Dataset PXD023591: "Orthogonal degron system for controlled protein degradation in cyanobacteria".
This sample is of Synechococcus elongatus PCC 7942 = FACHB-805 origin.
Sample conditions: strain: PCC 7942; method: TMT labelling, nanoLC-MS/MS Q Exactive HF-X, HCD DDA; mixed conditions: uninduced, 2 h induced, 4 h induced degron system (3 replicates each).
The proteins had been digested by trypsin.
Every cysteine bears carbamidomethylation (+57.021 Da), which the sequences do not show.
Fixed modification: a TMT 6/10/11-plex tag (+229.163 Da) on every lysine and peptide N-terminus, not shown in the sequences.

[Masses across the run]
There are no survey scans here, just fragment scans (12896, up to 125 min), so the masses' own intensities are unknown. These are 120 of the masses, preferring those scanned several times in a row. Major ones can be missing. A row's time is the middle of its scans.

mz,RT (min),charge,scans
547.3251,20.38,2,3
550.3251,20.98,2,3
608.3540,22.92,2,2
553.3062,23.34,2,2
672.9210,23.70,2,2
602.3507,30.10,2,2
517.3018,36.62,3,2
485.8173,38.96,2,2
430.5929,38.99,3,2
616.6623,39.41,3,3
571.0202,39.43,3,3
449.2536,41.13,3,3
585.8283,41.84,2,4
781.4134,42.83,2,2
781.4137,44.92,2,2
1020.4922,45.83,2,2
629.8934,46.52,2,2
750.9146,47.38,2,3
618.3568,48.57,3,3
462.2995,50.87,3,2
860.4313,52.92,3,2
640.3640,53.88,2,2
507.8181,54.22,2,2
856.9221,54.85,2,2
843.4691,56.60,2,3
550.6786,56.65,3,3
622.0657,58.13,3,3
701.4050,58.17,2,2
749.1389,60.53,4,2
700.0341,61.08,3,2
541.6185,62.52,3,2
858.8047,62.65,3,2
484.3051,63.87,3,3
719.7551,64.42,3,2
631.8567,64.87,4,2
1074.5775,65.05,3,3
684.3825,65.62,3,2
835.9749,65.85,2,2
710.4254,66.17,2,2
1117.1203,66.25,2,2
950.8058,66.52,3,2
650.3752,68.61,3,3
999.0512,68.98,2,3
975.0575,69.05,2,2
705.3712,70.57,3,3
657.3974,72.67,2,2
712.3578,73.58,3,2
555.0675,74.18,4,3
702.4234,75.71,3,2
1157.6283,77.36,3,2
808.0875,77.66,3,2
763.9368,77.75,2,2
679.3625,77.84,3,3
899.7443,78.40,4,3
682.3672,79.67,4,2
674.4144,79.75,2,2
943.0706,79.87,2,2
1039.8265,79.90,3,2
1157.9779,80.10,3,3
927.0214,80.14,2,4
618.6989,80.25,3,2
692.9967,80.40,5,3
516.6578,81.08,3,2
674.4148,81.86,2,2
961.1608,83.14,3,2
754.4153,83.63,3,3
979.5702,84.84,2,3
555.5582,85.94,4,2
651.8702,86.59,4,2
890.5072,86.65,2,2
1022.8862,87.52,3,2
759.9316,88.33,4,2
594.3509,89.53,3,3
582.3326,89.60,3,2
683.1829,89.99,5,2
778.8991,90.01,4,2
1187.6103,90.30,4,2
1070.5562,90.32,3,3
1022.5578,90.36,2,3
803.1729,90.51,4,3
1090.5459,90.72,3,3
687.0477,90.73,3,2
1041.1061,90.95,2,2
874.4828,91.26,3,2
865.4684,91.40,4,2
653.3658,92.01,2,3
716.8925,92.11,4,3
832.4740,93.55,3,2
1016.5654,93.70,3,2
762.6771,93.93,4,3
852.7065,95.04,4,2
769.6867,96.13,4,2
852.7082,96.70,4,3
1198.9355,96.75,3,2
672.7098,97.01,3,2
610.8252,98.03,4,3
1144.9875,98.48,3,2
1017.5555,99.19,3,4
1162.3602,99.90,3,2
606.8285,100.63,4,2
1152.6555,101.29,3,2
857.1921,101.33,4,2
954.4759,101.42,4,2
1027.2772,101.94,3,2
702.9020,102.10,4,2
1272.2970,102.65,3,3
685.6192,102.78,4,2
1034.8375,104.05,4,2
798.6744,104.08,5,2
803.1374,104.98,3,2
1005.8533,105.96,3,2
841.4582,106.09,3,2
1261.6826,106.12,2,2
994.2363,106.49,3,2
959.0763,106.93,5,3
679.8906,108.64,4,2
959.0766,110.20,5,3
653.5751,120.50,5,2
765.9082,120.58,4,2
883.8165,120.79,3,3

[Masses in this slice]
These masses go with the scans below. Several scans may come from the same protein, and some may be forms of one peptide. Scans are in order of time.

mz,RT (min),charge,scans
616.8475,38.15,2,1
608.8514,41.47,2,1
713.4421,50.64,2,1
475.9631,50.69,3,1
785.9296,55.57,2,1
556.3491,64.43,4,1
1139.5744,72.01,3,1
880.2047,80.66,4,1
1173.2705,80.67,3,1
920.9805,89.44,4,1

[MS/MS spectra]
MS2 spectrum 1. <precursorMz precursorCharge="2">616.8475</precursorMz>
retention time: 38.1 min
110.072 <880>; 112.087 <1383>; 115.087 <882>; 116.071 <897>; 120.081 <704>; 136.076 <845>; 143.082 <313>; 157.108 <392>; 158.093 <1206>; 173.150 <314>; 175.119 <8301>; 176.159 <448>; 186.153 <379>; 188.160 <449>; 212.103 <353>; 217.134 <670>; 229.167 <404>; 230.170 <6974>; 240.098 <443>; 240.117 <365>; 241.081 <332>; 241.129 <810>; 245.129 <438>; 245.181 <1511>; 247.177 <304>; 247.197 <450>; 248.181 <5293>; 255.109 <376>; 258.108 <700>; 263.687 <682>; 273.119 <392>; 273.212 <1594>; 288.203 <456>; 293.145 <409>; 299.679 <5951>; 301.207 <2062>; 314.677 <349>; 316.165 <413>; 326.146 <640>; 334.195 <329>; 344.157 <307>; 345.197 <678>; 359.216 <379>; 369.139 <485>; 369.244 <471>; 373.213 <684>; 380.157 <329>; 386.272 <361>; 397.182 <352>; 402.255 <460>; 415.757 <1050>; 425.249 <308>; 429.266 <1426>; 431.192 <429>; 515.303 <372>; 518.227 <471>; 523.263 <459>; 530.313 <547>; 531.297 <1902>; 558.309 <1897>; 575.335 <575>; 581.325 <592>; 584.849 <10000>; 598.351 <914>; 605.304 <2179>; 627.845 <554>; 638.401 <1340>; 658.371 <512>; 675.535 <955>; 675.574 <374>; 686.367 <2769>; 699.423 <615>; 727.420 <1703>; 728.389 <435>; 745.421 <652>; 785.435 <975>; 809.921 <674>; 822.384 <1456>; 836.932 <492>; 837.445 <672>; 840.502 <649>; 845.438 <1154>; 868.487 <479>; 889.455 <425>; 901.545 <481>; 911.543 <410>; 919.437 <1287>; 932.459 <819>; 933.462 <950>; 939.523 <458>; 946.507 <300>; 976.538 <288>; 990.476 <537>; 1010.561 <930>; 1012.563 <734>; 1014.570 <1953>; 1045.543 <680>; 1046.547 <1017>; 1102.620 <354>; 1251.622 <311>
Proposed peptide: ATEPVLAM[+15.9949]R (prob. 99%)
Labelled peaks: 112.087 = immonium R-NH3 | 157.108 = y1-H2O | 158.093 = y1-NH3 | 175.119 = y1 | 230.170 = cleaved tag | 245.129 = y4-NH3++ | 273.212 = a1 | 301.207 = b1 | 402.255 = b2 | 531.297 = b3 | 584.849 = p-CH4SO++ | 638.401 = y6-CH4SO | 699.423 = a5 | 727.420 = b5 | 840.502 = b6 | 868.487 = y8-CH4SO | 911.543 = b7
Looks chimeric with: RPDFIAPGGNAYGQR (3+), giving 523.263 = y4 | 598.351 = b3 | 745.421 = b4 | 822.384 = y8 | 919.437 = y9 | 990.476 = y10

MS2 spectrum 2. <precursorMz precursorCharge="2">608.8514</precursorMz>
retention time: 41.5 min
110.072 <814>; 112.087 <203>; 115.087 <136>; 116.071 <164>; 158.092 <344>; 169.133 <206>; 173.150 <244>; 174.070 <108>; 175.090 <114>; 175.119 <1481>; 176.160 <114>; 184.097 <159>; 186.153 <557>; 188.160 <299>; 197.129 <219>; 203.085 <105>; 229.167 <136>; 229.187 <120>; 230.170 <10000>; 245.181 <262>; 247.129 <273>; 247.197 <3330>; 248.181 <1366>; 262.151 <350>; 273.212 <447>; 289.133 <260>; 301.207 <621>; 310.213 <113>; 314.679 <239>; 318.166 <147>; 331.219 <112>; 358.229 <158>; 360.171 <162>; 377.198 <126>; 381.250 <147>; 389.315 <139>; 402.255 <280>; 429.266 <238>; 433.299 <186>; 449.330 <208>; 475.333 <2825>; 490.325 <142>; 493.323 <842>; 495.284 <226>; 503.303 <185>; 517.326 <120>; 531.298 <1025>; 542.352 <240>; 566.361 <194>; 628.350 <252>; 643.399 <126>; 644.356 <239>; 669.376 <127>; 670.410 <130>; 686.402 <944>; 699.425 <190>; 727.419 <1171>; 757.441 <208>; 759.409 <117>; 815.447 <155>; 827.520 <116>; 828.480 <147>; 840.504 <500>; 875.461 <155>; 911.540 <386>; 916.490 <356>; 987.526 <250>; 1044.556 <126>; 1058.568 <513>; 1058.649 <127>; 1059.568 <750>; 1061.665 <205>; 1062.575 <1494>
Compared with scan 1, this peptide measures about 15.99 Da lighter. Recurring here: scan 1's b1, b2, b3, b5, b6, b7 and y1.
Proposed peptide: ATEPVLAMR (prob. 99%)
Labelled peaks: 112.087 = immonium R-NH3 | 158.092 = y1-NH3 | 175.119 = y1 | 230.170 = cleaved tag | 273.212 = a1 | 289.133 = y2-NH3 | 301.207 = b1 | 310.213 = int PVL | 360.171 = y3-NH3 | 377.198 = y3 | 381.250 = int PVLA | 402.255 = b2 | 503.303 = a3 | 531.298 = b3 | 628.350 = b4 | 669.376 = y6-NH3 | 686.402 = y6 | 699.425 = a5 | 727.419 = b5 | 815.447 = y7 | 840.504 = b6 | 911.540 = b7 | 916.490 = y8

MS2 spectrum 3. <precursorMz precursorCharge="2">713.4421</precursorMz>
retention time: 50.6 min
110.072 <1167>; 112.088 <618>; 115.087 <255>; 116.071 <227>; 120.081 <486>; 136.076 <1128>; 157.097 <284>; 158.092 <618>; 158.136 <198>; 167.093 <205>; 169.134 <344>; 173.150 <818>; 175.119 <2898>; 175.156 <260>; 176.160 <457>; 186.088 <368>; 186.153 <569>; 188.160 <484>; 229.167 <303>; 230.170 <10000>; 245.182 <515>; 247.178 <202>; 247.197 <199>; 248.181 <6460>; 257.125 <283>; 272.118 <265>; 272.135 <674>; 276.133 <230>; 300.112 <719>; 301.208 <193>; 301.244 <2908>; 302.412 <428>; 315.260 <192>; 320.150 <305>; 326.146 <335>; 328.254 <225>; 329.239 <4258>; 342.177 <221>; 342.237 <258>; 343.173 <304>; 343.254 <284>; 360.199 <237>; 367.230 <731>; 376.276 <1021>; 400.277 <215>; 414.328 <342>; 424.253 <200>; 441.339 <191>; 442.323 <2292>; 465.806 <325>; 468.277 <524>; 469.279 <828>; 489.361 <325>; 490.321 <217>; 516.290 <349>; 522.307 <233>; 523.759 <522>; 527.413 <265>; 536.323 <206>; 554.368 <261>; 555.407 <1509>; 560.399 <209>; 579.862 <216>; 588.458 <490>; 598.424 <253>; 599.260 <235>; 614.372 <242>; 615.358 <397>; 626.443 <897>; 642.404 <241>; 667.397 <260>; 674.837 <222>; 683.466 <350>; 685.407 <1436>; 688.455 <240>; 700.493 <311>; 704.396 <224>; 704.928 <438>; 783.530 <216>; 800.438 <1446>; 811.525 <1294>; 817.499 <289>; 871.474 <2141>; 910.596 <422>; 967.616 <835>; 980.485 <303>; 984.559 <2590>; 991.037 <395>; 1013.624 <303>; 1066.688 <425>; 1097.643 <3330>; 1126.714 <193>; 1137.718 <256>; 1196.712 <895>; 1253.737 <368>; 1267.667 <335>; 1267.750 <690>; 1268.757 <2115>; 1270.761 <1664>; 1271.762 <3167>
Proposed peptide: VILAGQVGVANR (prob. 99%)
Labelled peaks: 112.088 = immonium R-NH3 | 158.092 = y1-NH3 | 175.119 = y1 | 230.170 = cleaved tag | 257.125 = int AGQ | 272.135 = y2-NH3 | 301.244 = a1 | 329.239 = b1 | 342.177 = int GQVG | 343.173 = y3-NH3 | 360.199 = y3 | 414.328 = a2 | 442.323 = b2 | 516.290 = y5 | 527.413 = a3 | 555.407 = b3 | 615.358 = y6 | 626.443 = b4 | 683.466 = b5 | 704.928 = p-NH3++ | 783.530 = a6 | 800.438 = y8 | 811.525 = b6 | 871.474 = y9 | 910.596 = b7 | 967.616 = b8 | 984.559 = y10 | 1066.688 = b9 | 1097.643 = y11 | 1137.718 = b10

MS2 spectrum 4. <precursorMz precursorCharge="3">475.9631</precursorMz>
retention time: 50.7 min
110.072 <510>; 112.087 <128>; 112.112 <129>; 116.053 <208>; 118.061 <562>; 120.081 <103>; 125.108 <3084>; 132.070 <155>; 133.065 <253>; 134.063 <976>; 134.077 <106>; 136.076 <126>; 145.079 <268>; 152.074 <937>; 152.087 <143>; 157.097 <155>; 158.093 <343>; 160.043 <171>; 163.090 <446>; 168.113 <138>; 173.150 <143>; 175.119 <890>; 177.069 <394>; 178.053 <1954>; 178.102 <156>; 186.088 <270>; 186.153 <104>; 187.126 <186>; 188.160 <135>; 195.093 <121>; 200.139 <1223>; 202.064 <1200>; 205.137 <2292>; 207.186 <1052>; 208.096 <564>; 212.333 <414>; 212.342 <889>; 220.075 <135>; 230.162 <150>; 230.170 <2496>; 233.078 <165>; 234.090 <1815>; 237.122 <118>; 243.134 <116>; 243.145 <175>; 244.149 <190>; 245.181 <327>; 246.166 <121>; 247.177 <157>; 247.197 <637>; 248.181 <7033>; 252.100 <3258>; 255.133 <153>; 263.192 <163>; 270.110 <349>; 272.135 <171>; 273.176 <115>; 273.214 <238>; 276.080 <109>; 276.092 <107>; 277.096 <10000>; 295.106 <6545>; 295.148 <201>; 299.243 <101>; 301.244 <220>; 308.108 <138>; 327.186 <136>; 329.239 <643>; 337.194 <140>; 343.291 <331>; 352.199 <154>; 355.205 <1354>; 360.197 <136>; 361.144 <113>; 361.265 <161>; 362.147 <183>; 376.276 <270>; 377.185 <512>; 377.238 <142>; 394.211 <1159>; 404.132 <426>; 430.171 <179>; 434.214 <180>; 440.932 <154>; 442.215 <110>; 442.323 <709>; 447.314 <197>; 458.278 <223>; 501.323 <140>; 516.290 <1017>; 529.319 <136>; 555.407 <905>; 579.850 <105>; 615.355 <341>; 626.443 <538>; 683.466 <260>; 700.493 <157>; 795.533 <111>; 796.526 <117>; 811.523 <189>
The same neutral mass as scan 3, in a different charge state and at about the same time. The peaks in common include scan 3's b3, b4, b5, b6, y1, y3, y5 and y6.
Proposed peptide: VILAGQVGVANR (prob. 90%)
Labelled peaks: 112.087 = immonium R-NH3 | 158.093 = y1-NH3 | 175.119 = y1 | 230.170 = cleaved tag | 272.135 = y2-NH3 | 301.244 = a1 | 329.239 = b1 | 360.197 = y3 | 442.323 = b2 | 516.290 = y5 | 555.407 = b3 | 615.355 = y6 | 626.443 = b4 | 683.466 = b5 | 811.523 = b6

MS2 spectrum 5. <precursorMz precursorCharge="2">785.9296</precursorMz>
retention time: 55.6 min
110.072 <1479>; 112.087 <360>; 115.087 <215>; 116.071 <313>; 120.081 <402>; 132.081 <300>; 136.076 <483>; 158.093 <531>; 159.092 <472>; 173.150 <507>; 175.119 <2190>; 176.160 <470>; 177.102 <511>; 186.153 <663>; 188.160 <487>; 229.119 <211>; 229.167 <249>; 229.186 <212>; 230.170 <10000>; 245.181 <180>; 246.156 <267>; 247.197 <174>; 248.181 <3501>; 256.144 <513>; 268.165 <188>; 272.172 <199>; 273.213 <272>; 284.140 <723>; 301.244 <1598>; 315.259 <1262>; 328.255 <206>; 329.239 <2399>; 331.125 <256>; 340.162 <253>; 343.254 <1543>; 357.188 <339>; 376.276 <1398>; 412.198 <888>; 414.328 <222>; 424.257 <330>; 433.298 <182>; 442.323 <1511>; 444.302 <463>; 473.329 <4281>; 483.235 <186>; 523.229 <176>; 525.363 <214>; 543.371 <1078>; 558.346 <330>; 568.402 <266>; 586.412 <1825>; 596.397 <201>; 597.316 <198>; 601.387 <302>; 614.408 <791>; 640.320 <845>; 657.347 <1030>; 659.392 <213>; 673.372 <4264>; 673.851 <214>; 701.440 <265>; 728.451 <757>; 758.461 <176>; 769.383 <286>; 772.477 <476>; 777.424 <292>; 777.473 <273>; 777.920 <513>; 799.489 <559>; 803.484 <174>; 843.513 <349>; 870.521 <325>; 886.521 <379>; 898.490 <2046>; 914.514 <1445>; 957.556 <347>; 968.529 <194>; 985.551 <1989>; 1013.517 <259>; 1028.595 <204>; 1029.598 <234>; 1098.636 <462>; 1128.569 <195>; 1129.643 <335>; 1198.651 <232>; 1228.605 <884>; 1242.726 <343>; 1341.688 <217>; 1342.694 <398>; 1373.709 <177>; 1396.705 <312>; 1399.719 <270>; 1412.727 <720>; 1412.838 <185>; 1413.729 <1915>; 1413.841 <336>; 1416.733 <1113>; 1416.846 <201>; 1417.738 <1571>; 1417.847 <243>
Proposed peptide: LTNDIQPWQAR (prob. 99%)
Labelled peaks: 112.087 = immonium R-NH3 | 158.093 = y1-NH3 | 159.092 = immonium W | 175.119 = y1 | 230.170 = cleaved tag | 246.156 = y2 | 315.259 = a1 | 331.125 = int TND | 343.254 = b1 | 357.188 = y3-NH3 | 412.198 = int QPW | 444.302 = b2 | 483.235 = int PWQA | 558.346 = b3 | 640.320 = y5-NH3 | 657.347 = y5 | 673.372 = b4 | 777.424 = p-NH3++ | 777.920 = p-NH3++ isotope | 886.521 = a6 | 898.490 = y7 | 914.514 = b6 | 1013.517 = y8 | 1228.605 = y10
Looks chimeric with: VLTANAADLPK (2+), giving 376.276 = y1 | 442.323 = b2 | 473.329 = y2 | 543.371 = b3 | 586.412 = y3 | 614.408 = b4 | 701.440 = y4 | 728.451 = b5 | 772.477 = y5 | 799.489 = b6 | 843.513 = y6 | 870.521 = b7 | 957.556 = y7 | 985.551 = b8 | 1028.595 = y8 | 1098.636 = b9 | 1129.643 = y9 | 1242.726 = y10

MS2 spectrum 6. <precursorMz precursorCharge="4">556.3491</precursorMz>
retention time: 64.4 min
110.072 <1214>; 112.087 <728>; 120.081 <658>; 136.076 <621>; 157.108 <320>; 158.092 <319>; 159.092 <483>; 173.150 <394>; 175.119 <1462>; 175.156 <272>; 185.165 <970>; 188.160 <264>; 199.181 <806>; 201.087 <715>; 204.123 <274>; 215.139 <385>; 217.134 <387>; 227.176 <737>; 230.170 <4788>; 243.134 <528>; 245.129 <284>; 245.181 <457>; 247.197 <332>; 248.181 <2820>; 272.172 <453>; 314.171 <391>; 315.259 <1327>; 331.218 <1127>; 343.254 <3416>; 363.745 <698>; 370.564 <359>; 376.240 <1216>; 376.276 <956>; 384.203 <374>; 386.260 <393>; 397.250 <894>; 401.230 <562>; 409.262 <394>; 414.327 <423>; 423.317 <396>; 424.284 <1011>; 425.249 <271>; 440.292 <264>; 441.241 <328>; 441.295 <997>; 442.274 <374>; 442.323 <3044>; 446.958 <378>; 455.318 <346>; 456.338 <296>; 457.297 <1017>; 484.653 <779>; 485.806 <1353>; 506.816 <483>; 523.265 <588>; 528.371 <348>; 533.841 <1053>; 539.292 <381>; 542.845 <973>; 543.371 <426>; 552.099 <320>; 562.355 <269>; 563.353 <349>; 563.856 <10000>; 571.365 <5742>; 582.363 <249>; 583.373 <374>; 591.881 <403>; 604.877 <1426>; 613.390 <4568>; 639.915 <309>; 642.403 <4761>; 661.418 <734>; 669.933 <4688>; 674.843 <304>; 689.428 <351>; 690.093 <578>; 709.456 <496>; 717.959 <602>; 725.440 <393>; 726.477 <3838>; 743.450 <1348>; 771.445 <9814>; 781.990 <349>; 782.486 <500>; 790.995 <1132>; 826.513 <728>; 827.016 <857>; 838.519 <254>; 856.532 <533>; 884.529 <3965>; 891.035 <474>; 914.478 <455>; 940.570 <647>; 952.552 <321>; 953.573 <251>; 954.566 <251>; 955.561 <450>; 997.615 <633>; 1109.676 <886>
Proposed peptide: IVEAELLVPFRPKPR (prob. 99%)
Labelled peaks: 112.087 = immonium R-NH3 | 120.081 = immonium F | 157.108 = y1-H2O | 158.092 = y1-NH3 | 175.119 = y1 | 199.181 = int LL-CO | 201.087 = int EA | 215.139 = int EL-CO | 217.134 = int PF-CO | 227.176 = int LL | 230.170 = cleaved tag | 243.134 = int EL | 245.129 = int PF | 272.172 = y2 | 314.171 = int AEL | 315.259 = a1 | 343.254 = b1 | 363.745 = y4++ | 376.240 = y7+++ | 401.230 = int PFR | 409.262 = y8+++ | 414.327 = a2 | 442.323 = b2 | 446.958 = y9+++ | 455.318 = int PK | 484.653 = y10+++ | 506.816 = y6-NH3++ | 543.371 = a3 | 552.099 = p-NH3++++ | 563.856 = y7++ | 571.365 = b3 | 604.877 = y8-NH3++ | 613.390 = y8++ | 642.403 = b4 | 661.418 = y9-NH3++ | 669.933 = y9++ | 709.456 = y4-NH3 | 717.959 = y10-NH3++ | 726.477 = y4 | 743.450 = a5 | 771.445 = b5 | 781.990 = y11-H2O++ | 782.486 = y11-NH3++ | 790.995 = y11++ | 826.513 = y12++ | 827.016 = y12++ isotope | 856.532 = a6 | 884.529 = b6 | 891.035 = y13++ | 940.570 = y14++ | 997.615 = b7 | 1109.676 = y7-NH3

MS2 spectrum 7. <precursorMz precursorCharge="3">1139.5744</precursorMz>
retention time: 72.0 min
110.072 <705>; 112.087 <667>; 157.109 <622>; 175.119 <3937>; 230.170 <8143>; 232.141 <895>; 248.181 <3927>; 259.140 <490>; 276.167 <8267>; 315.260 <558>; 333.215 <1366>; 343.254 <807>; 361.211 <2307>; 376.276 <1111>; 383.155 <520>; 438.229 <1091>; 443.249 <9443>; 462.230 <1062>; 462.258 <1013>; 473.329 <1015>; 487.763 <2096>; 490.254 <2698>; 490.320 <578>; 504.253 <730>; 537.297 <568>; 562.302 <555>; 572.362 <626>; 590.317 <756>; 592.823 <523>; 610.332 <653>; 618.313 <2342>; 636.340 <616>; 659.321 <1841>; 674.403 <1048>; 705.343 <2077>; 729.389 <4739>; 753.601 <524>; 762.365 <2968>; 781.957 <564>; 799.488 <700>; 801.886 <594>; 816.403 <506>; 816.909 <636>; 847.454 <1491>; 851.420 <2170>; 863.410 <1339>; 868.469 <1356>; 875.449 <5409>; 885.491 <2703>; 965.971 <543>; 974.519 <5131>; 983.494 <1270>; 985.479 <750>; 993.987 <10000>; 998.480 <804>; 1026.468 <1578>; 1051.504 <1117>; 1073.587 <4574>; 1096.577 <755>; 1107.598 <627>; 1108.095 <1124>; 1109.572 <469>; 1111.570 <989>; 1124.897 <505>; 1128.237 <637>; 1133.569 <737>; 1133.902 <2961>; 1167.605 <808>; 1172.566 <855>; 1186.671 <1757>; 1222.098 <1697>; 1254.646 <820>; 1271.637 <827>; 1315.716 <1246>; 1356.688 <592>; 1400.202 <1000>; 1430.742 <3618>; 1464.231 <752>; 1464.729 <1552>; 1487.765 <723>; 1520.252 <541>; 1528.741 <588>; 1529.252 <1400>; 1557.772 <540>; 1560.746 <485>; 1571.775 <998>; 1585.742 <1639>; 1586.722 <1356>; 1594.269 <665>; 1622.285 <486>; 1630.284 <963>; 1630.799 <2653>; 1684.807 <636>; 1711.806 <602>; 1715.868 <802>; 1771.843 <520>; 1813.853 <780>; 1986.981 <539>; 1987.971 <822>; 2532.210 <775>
Proposed peptide: MEQSGIVVLEDGVEVGCNSAIDRPAVGETR (prob. 99%)
Labelled peaks: 112.087 = immonium R-NH3 | 157.109 = y1-H2O | 175.119 = y1 | 230.170 = cleaved tag | 259.140 = y2-NH3 | 276.167 = y2 | 333.215 = a1 | 361.211 = b1 | 443.249 = y8++ | 462.230 = y4 | 462.258 = a2 | 490.254 = b2 | 590.317 = a3 | 592.823 = y11++ | 618.313 = b3 | 636.340 = y12++ | 705.343 = b4 | 729.389 = y7 | 762.365 = b5 | 801.886 = y15++ | 847.454 = a6 | 851.420 = y16++ | 868.469 = y8-NH3 | 875.449 = b6 | 885.491 = y8 | 974.519 = b7 | 983.494 = y9-NH3 | 985.479 = y19-NH3++ | 993.987 = y19++ | 1051.504 = y20++ | 1073.587 = b8 | 1096.577 = y10-NH3 | 1133.569 = p-H2O+++ | 1133.902 = p-NH3+++ | 1167.605 = y11-NH3 | 1172.566 = y22++ | 1186.671 = b9 | 1222.098 = y23++ | 1254.646 = y12-NH3 | 1271.637 = y24++ | 1315.716 = b10 | 1356.688 = y26++ | 1400.202 = y27++ | 1430.742 = b11 | 1464.231 = y28++ | 1464.729 = y28++ isotope | 1487.765 = b12 | 1520.252 = y29-NH3++ | 1528.741 = y29++ | 1529.252 = y29++ isotope | 1585.742 = y15-NH3 | 1684.807 = y16-NH3 | 1715.868 = b14 | 1813.853 = y17-NH3 | 1986.981 = y19 | 1987.971 = y19 isotope | 2532.210 = b22

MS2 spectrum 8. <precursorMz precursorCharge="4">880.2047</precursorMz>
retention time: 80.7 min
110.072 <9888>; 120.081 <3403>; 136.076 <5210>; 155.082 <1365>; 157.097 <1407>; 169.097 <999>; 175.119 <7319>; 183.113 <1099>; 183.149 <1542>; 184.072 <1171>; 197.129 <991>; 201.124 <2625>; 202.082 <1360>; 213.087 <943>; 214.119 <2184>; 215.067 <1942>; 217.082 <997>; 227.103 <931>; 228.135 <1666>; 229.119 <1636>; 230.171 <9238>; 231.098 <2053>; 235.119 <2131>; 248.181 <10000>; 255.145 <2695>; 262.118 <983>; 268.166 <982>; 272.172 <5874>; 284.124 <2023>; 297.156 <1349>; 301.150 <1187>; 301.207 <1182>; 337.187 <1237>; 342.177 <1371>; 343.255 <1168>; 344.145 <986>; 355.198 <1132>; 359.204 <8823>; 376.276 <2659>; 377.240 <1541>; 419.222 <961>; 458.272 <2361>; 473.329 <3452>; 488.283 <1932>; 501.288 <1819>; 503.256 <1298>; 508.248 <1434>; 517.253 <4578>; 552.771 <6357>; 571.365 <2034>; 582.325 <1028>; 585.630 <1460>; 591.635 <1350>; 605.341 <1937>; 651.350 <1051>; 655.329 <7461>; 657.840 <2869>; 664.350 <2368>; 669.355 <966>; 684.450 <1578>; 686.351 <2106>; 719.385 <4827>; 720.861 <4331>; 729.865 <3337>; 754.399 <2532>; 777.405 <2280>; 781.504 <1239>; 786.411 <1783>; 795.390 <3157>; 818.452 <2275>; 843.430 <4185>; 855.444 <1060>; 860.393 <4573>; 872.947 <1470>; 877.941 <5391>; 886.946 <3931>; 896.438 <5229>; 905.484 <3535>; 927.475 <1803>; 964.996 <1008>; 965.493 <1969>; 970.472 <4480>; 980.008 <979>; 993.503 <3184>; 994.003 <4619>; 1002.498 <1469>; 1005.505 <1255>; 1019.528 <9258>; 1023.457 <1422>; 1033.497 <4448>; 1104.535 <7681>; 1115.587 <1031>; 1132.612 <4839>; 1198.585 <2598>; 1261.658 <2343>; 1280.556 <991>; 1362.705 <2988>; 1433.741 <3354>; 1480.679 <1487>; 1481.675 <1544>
Proposed peptide: AAEYMTHAPLGSLNSVGGVATEINSVNFVSPR (prob. 99%)
Labelled peaks: 110.072 = immonium H | 120.081 = immonium F | 136.076 = immonium Y | 157.097 = int VG | 169.097 = int AP | 175.119 = y1 | 183.113 = int SL-H2O | 184.072 = int NS-H2O | 201.124 = int SL | 202.082 = int NS | 213.087 = int TE-H2O | 214.119 = int VN | 228.135 = int LN | 230.171 = cleaved tag | 231.098 = int TE | 255.145 = y2-NH3 | 262.118 = int NF | 268.166 = int PLG | 272.172 = y2 | 301.150 = int NSV | 301.207 = b1 | 342.177 = y3-NH3 | 355.198 = int PLGS | 359.204 = y3 | 458.272 = y4 | 501.288 = b3 | 508.248 = b7-H2O++ | 517.253 = b7++ | 552.771 = b8++ | 582.325 = int PLGSLN | 605.341 = y5 | 657.840 = b10++ | 664.350 = b4 | 686.351 = b11++ | 719.385 = y6 | 720.861 = b12-H2O++ | 729.865 = b12++ | 777.405 = b13-H2O++ | 786.411 = b13++ | 795.390 = b5 | 818.452 = y7 | 843.430 = b14++ | 877.941 = b15-H2O++ | 886.946 = b15++ | 896.438 = b6 | 905.484 = y8 | 927.475 = b16-H2O++ | 964.996 = b17++ | 965.493 = y19-NH3++ | 993.503 = b18++ | 994.003 = b18++ isotope | 1002.498 = y9-NH3 | 1005.505 = a7 | 1019.528 = y9 | 1033.497 = b7 | 1104.535 = b8 | 1115.587 = y10-NH3 | 1132.612 = y10 | 1261.658 = y11 | 1362.705 = y12 | 1433.741 = y13

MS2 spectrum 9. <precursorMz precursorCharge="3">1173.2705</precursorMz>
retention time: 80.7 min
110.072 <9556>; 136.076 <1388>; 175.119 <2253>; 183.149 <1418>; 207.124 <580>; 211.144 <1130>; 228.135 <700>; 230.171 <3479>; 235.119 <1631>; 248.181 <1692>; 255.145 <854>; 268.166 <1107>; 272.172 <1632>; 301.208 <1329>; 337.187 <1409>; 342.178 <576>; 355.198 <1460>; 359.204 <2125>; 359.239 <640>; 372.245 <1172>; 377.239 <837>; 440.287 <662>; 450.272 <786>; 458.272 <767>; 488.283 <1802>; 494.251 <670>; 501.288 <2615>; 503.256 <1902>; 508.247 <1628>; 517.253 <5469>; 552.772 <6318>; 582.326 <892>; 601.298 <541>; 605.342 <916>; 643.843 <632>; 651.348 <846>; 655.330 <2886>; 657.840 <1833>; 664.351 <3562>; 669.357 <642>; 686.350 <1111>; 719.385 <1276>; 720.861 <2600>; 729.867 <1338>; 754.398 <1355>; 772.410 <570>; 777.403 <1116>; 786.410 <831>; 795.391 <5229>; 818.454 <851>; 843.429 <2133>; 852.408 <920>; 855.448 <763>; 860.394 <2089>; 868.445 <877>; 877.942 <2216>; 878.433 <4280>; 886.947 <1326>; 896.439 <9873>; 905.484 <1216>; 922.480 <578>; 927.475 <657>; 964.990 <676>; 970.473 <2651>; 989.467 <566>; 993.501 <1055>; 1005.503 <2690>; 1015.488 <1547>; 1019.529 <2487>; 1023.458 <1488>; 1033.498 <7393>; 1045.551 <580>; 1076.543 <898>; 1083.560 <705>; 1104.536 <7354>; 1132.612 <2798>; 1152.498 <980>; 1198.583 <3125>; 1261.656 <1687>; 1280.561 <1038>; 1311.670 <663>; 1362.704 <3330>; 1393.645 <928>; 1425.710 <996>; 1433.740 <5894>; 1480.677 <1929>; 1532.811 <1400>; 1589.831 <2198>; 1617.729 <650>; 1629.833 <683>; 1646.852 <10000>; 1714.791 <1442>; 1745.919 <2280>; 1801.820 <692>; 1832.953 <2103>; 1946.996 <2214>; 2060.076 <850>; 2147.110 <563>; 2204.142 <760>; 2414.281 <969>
Same neutral mass as scan 8, in a different charge state and at about the same time. Shared peaks include that scan's y6, y7, y8, y9, y10, y11, y12 and y13.
Proposed peptide: AAEYMTHAPLGSLNSVGGVATEINSVNFVSPR (prob. 99%)
Labelled peaks: 110.072 = immonium H | 136.076 = immonium Y | 175.119 = y1 | 183.149 = int PL-CO | 211.144 = int PL | 228.135 = int LN | 230.171 = cleaved tag | 255.145 = y2-NH3 | 268.166 = int PLG | 272.172 = y2 | 301.208 = b1 | 342.178 = y3-NH3 | 355.198 = int PLGS | 359.204 = y3 | 372.245 = b2 | 458.272 = y4 | 501.288 = b3 | 508.247 = b7-H2O++ | 517.253 = b7++ | 552.772 = b8++ | 582.326 = int PLGSLN | 601.298 = b9++ | 605.342 = y5 | 657.840 = b10++ | 664.351 = b4 | 686.350 = b11++ | 719.385 = y6 | 720.861 = b12-H2O++ | 729.867 = b12++ | 777.403 = b13-H2O++ | 786.410 = b13++ | 795.391 = b5 | 818.454 = y7 | 843.429 = b14++ | 868.445 = a6 | 877.942 = b15-H2O++ | 878.433 = b6-H2O | 886.947 = b15++ | 896.439 = b6 | 905.484 = y8 | 927.475 = b16-H2O++ | 964.990 = b17++ | 993.501 = b18++ | 1005.503 = a7 | 1015.488 = b7-H2O | 1019.529 = y9 | 1033.498 = b7 | 1076.543 = a8 | 1104.536 = b8 | 1132.612 = y10 | 1261.656 = y11 | 1362.704 = y12 | 1433.740 = y13 | 1532.811 = y14 | 1589.831 = y15 | 1629.833 = y16-NH3 | 1646.852 = y16 | 1745.919 = y17 | 1832.953 = y18 | 1946.996 = y19 | 2060.076 = y20 | 2147.110 = y21 | 2204.142 = y22 | 2414.281 = y24

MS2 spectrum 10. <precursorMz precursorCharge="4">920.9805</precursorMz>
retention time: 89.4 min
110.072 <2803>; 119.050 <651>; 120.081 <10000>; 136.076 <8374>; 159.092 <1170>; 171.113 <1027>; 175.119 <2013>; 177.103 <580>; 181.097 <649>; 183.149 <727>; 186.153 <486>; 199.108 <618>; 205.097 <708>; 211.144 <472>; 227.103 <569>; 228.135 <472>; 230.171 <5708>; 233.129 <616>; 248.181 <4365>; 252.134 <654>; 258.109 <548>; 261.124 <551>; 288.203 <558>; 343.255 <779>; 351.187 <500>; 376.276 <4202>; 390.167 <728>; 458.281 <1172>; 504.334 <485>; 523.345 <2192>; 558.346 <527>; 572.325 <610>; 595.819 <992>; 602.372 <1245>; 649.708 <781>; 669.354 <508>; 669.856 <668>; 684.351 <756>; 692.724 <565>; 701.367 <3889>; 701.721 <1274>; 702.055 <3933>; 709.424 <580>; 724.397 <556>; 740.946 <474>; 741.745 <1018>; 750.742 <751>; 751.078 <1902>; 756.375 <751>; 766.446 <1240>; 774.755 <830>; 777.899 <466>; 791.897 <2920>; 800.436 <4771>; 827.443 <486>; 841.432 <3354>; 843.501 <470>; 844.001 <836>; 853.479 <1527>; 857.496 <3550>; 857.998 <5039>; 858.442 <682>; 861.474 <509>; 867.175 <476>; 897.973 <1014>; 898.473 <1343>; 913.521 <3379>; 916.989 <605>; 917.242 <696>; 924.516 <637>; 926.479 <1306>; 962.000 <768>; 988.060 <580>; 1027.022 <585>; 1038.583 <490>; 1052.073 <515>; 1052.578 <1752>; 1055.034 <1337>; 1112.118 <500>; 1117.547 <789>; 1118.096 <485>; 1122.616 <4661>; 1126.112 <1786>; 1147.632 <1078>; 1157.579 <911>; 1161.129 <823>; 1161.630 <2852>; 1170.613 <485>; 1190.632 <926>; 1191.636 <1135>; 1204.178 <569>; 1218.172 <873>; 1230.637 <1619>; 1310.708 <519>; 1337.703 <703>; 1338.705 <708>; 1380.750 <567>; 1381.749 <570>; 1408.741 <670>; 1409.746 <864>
Proposed peptide: SQIGQDCVIHSGAVIGAEGFGFVPTASGWFK (prob. 99%)
Labelled peaks: 110.072 = immonium H | 120.081 = immonium F | 159.092 = immonium W | 228.135 = int GAV | 230.171 = cleaved tag | 258.109 = int GAE | 376.276 = y1 | 523.345 = y2 | 558.346 = b3 | 684.351 = b10++ | 709.424 = y3 | 756.375 = b12++ | 766.446 = y4 | 791.897 = b13++ | 841.432 = b14++ | 853.479 = y5 | 897.973 = b15++ | 898.473 = b15++ isotope | 924.516 = y6 | 926.479 = b16++ | 962.000 = b17++ | 1055.034 = b19++ | 1117.547 = b8 | 1122.616 = y8 | 1230.637 = b9 | 1408.741 = y11-NH3 | 1409.746 = y11-NH3 isotope

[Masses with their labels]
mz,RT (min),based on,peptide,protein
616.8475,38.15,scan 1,ATEPVLAM[+15.9949]R,psbC
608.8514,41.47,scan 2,ATEPVLAMR,psbC
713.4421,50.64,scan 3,VILAGQVGVANR,lpxD
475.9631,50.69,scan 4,VILAGQVGVANR,lpxD
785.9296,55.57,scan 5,LTNDIQPWQAR,psbC
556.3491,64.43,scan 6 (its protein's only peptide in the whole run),IVEAELLVPFRPKPR,Uncharacterized protein (Q31LN7) (rests on one peptide)
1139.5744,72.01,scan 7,MEQSGIVVLEDGVEVGCNSAIDRPAVGETR,lpxD
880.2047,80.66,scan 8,AAEYMTHAPLGSLNSVGGVATEINSVNFVSPR,psbC
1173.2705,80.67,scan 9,AAEYMTHAPLGSLNSVGGVATEINSVNFVSPR,psbC
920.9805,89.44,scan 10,SQIGQDCVIHSGAVIGAEGFGFVPTASGWFK,lpxD

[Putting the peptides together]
- Scans 1, 2, 5, 8 and 9: 3 peptides of Photosystem II CP43 reaction center protein (psbC, P11004). These scans cover residues 368-378, 380-411 and 450-458 of its 461 residues.
- Scans 3, 4, 7 and 10: 3 peptides of UDP-3-O-acylglucosamine N-acyltransferase (lpxD, Q31N90). These scans cover residues 173-233 and 274-285 of its 355 residues.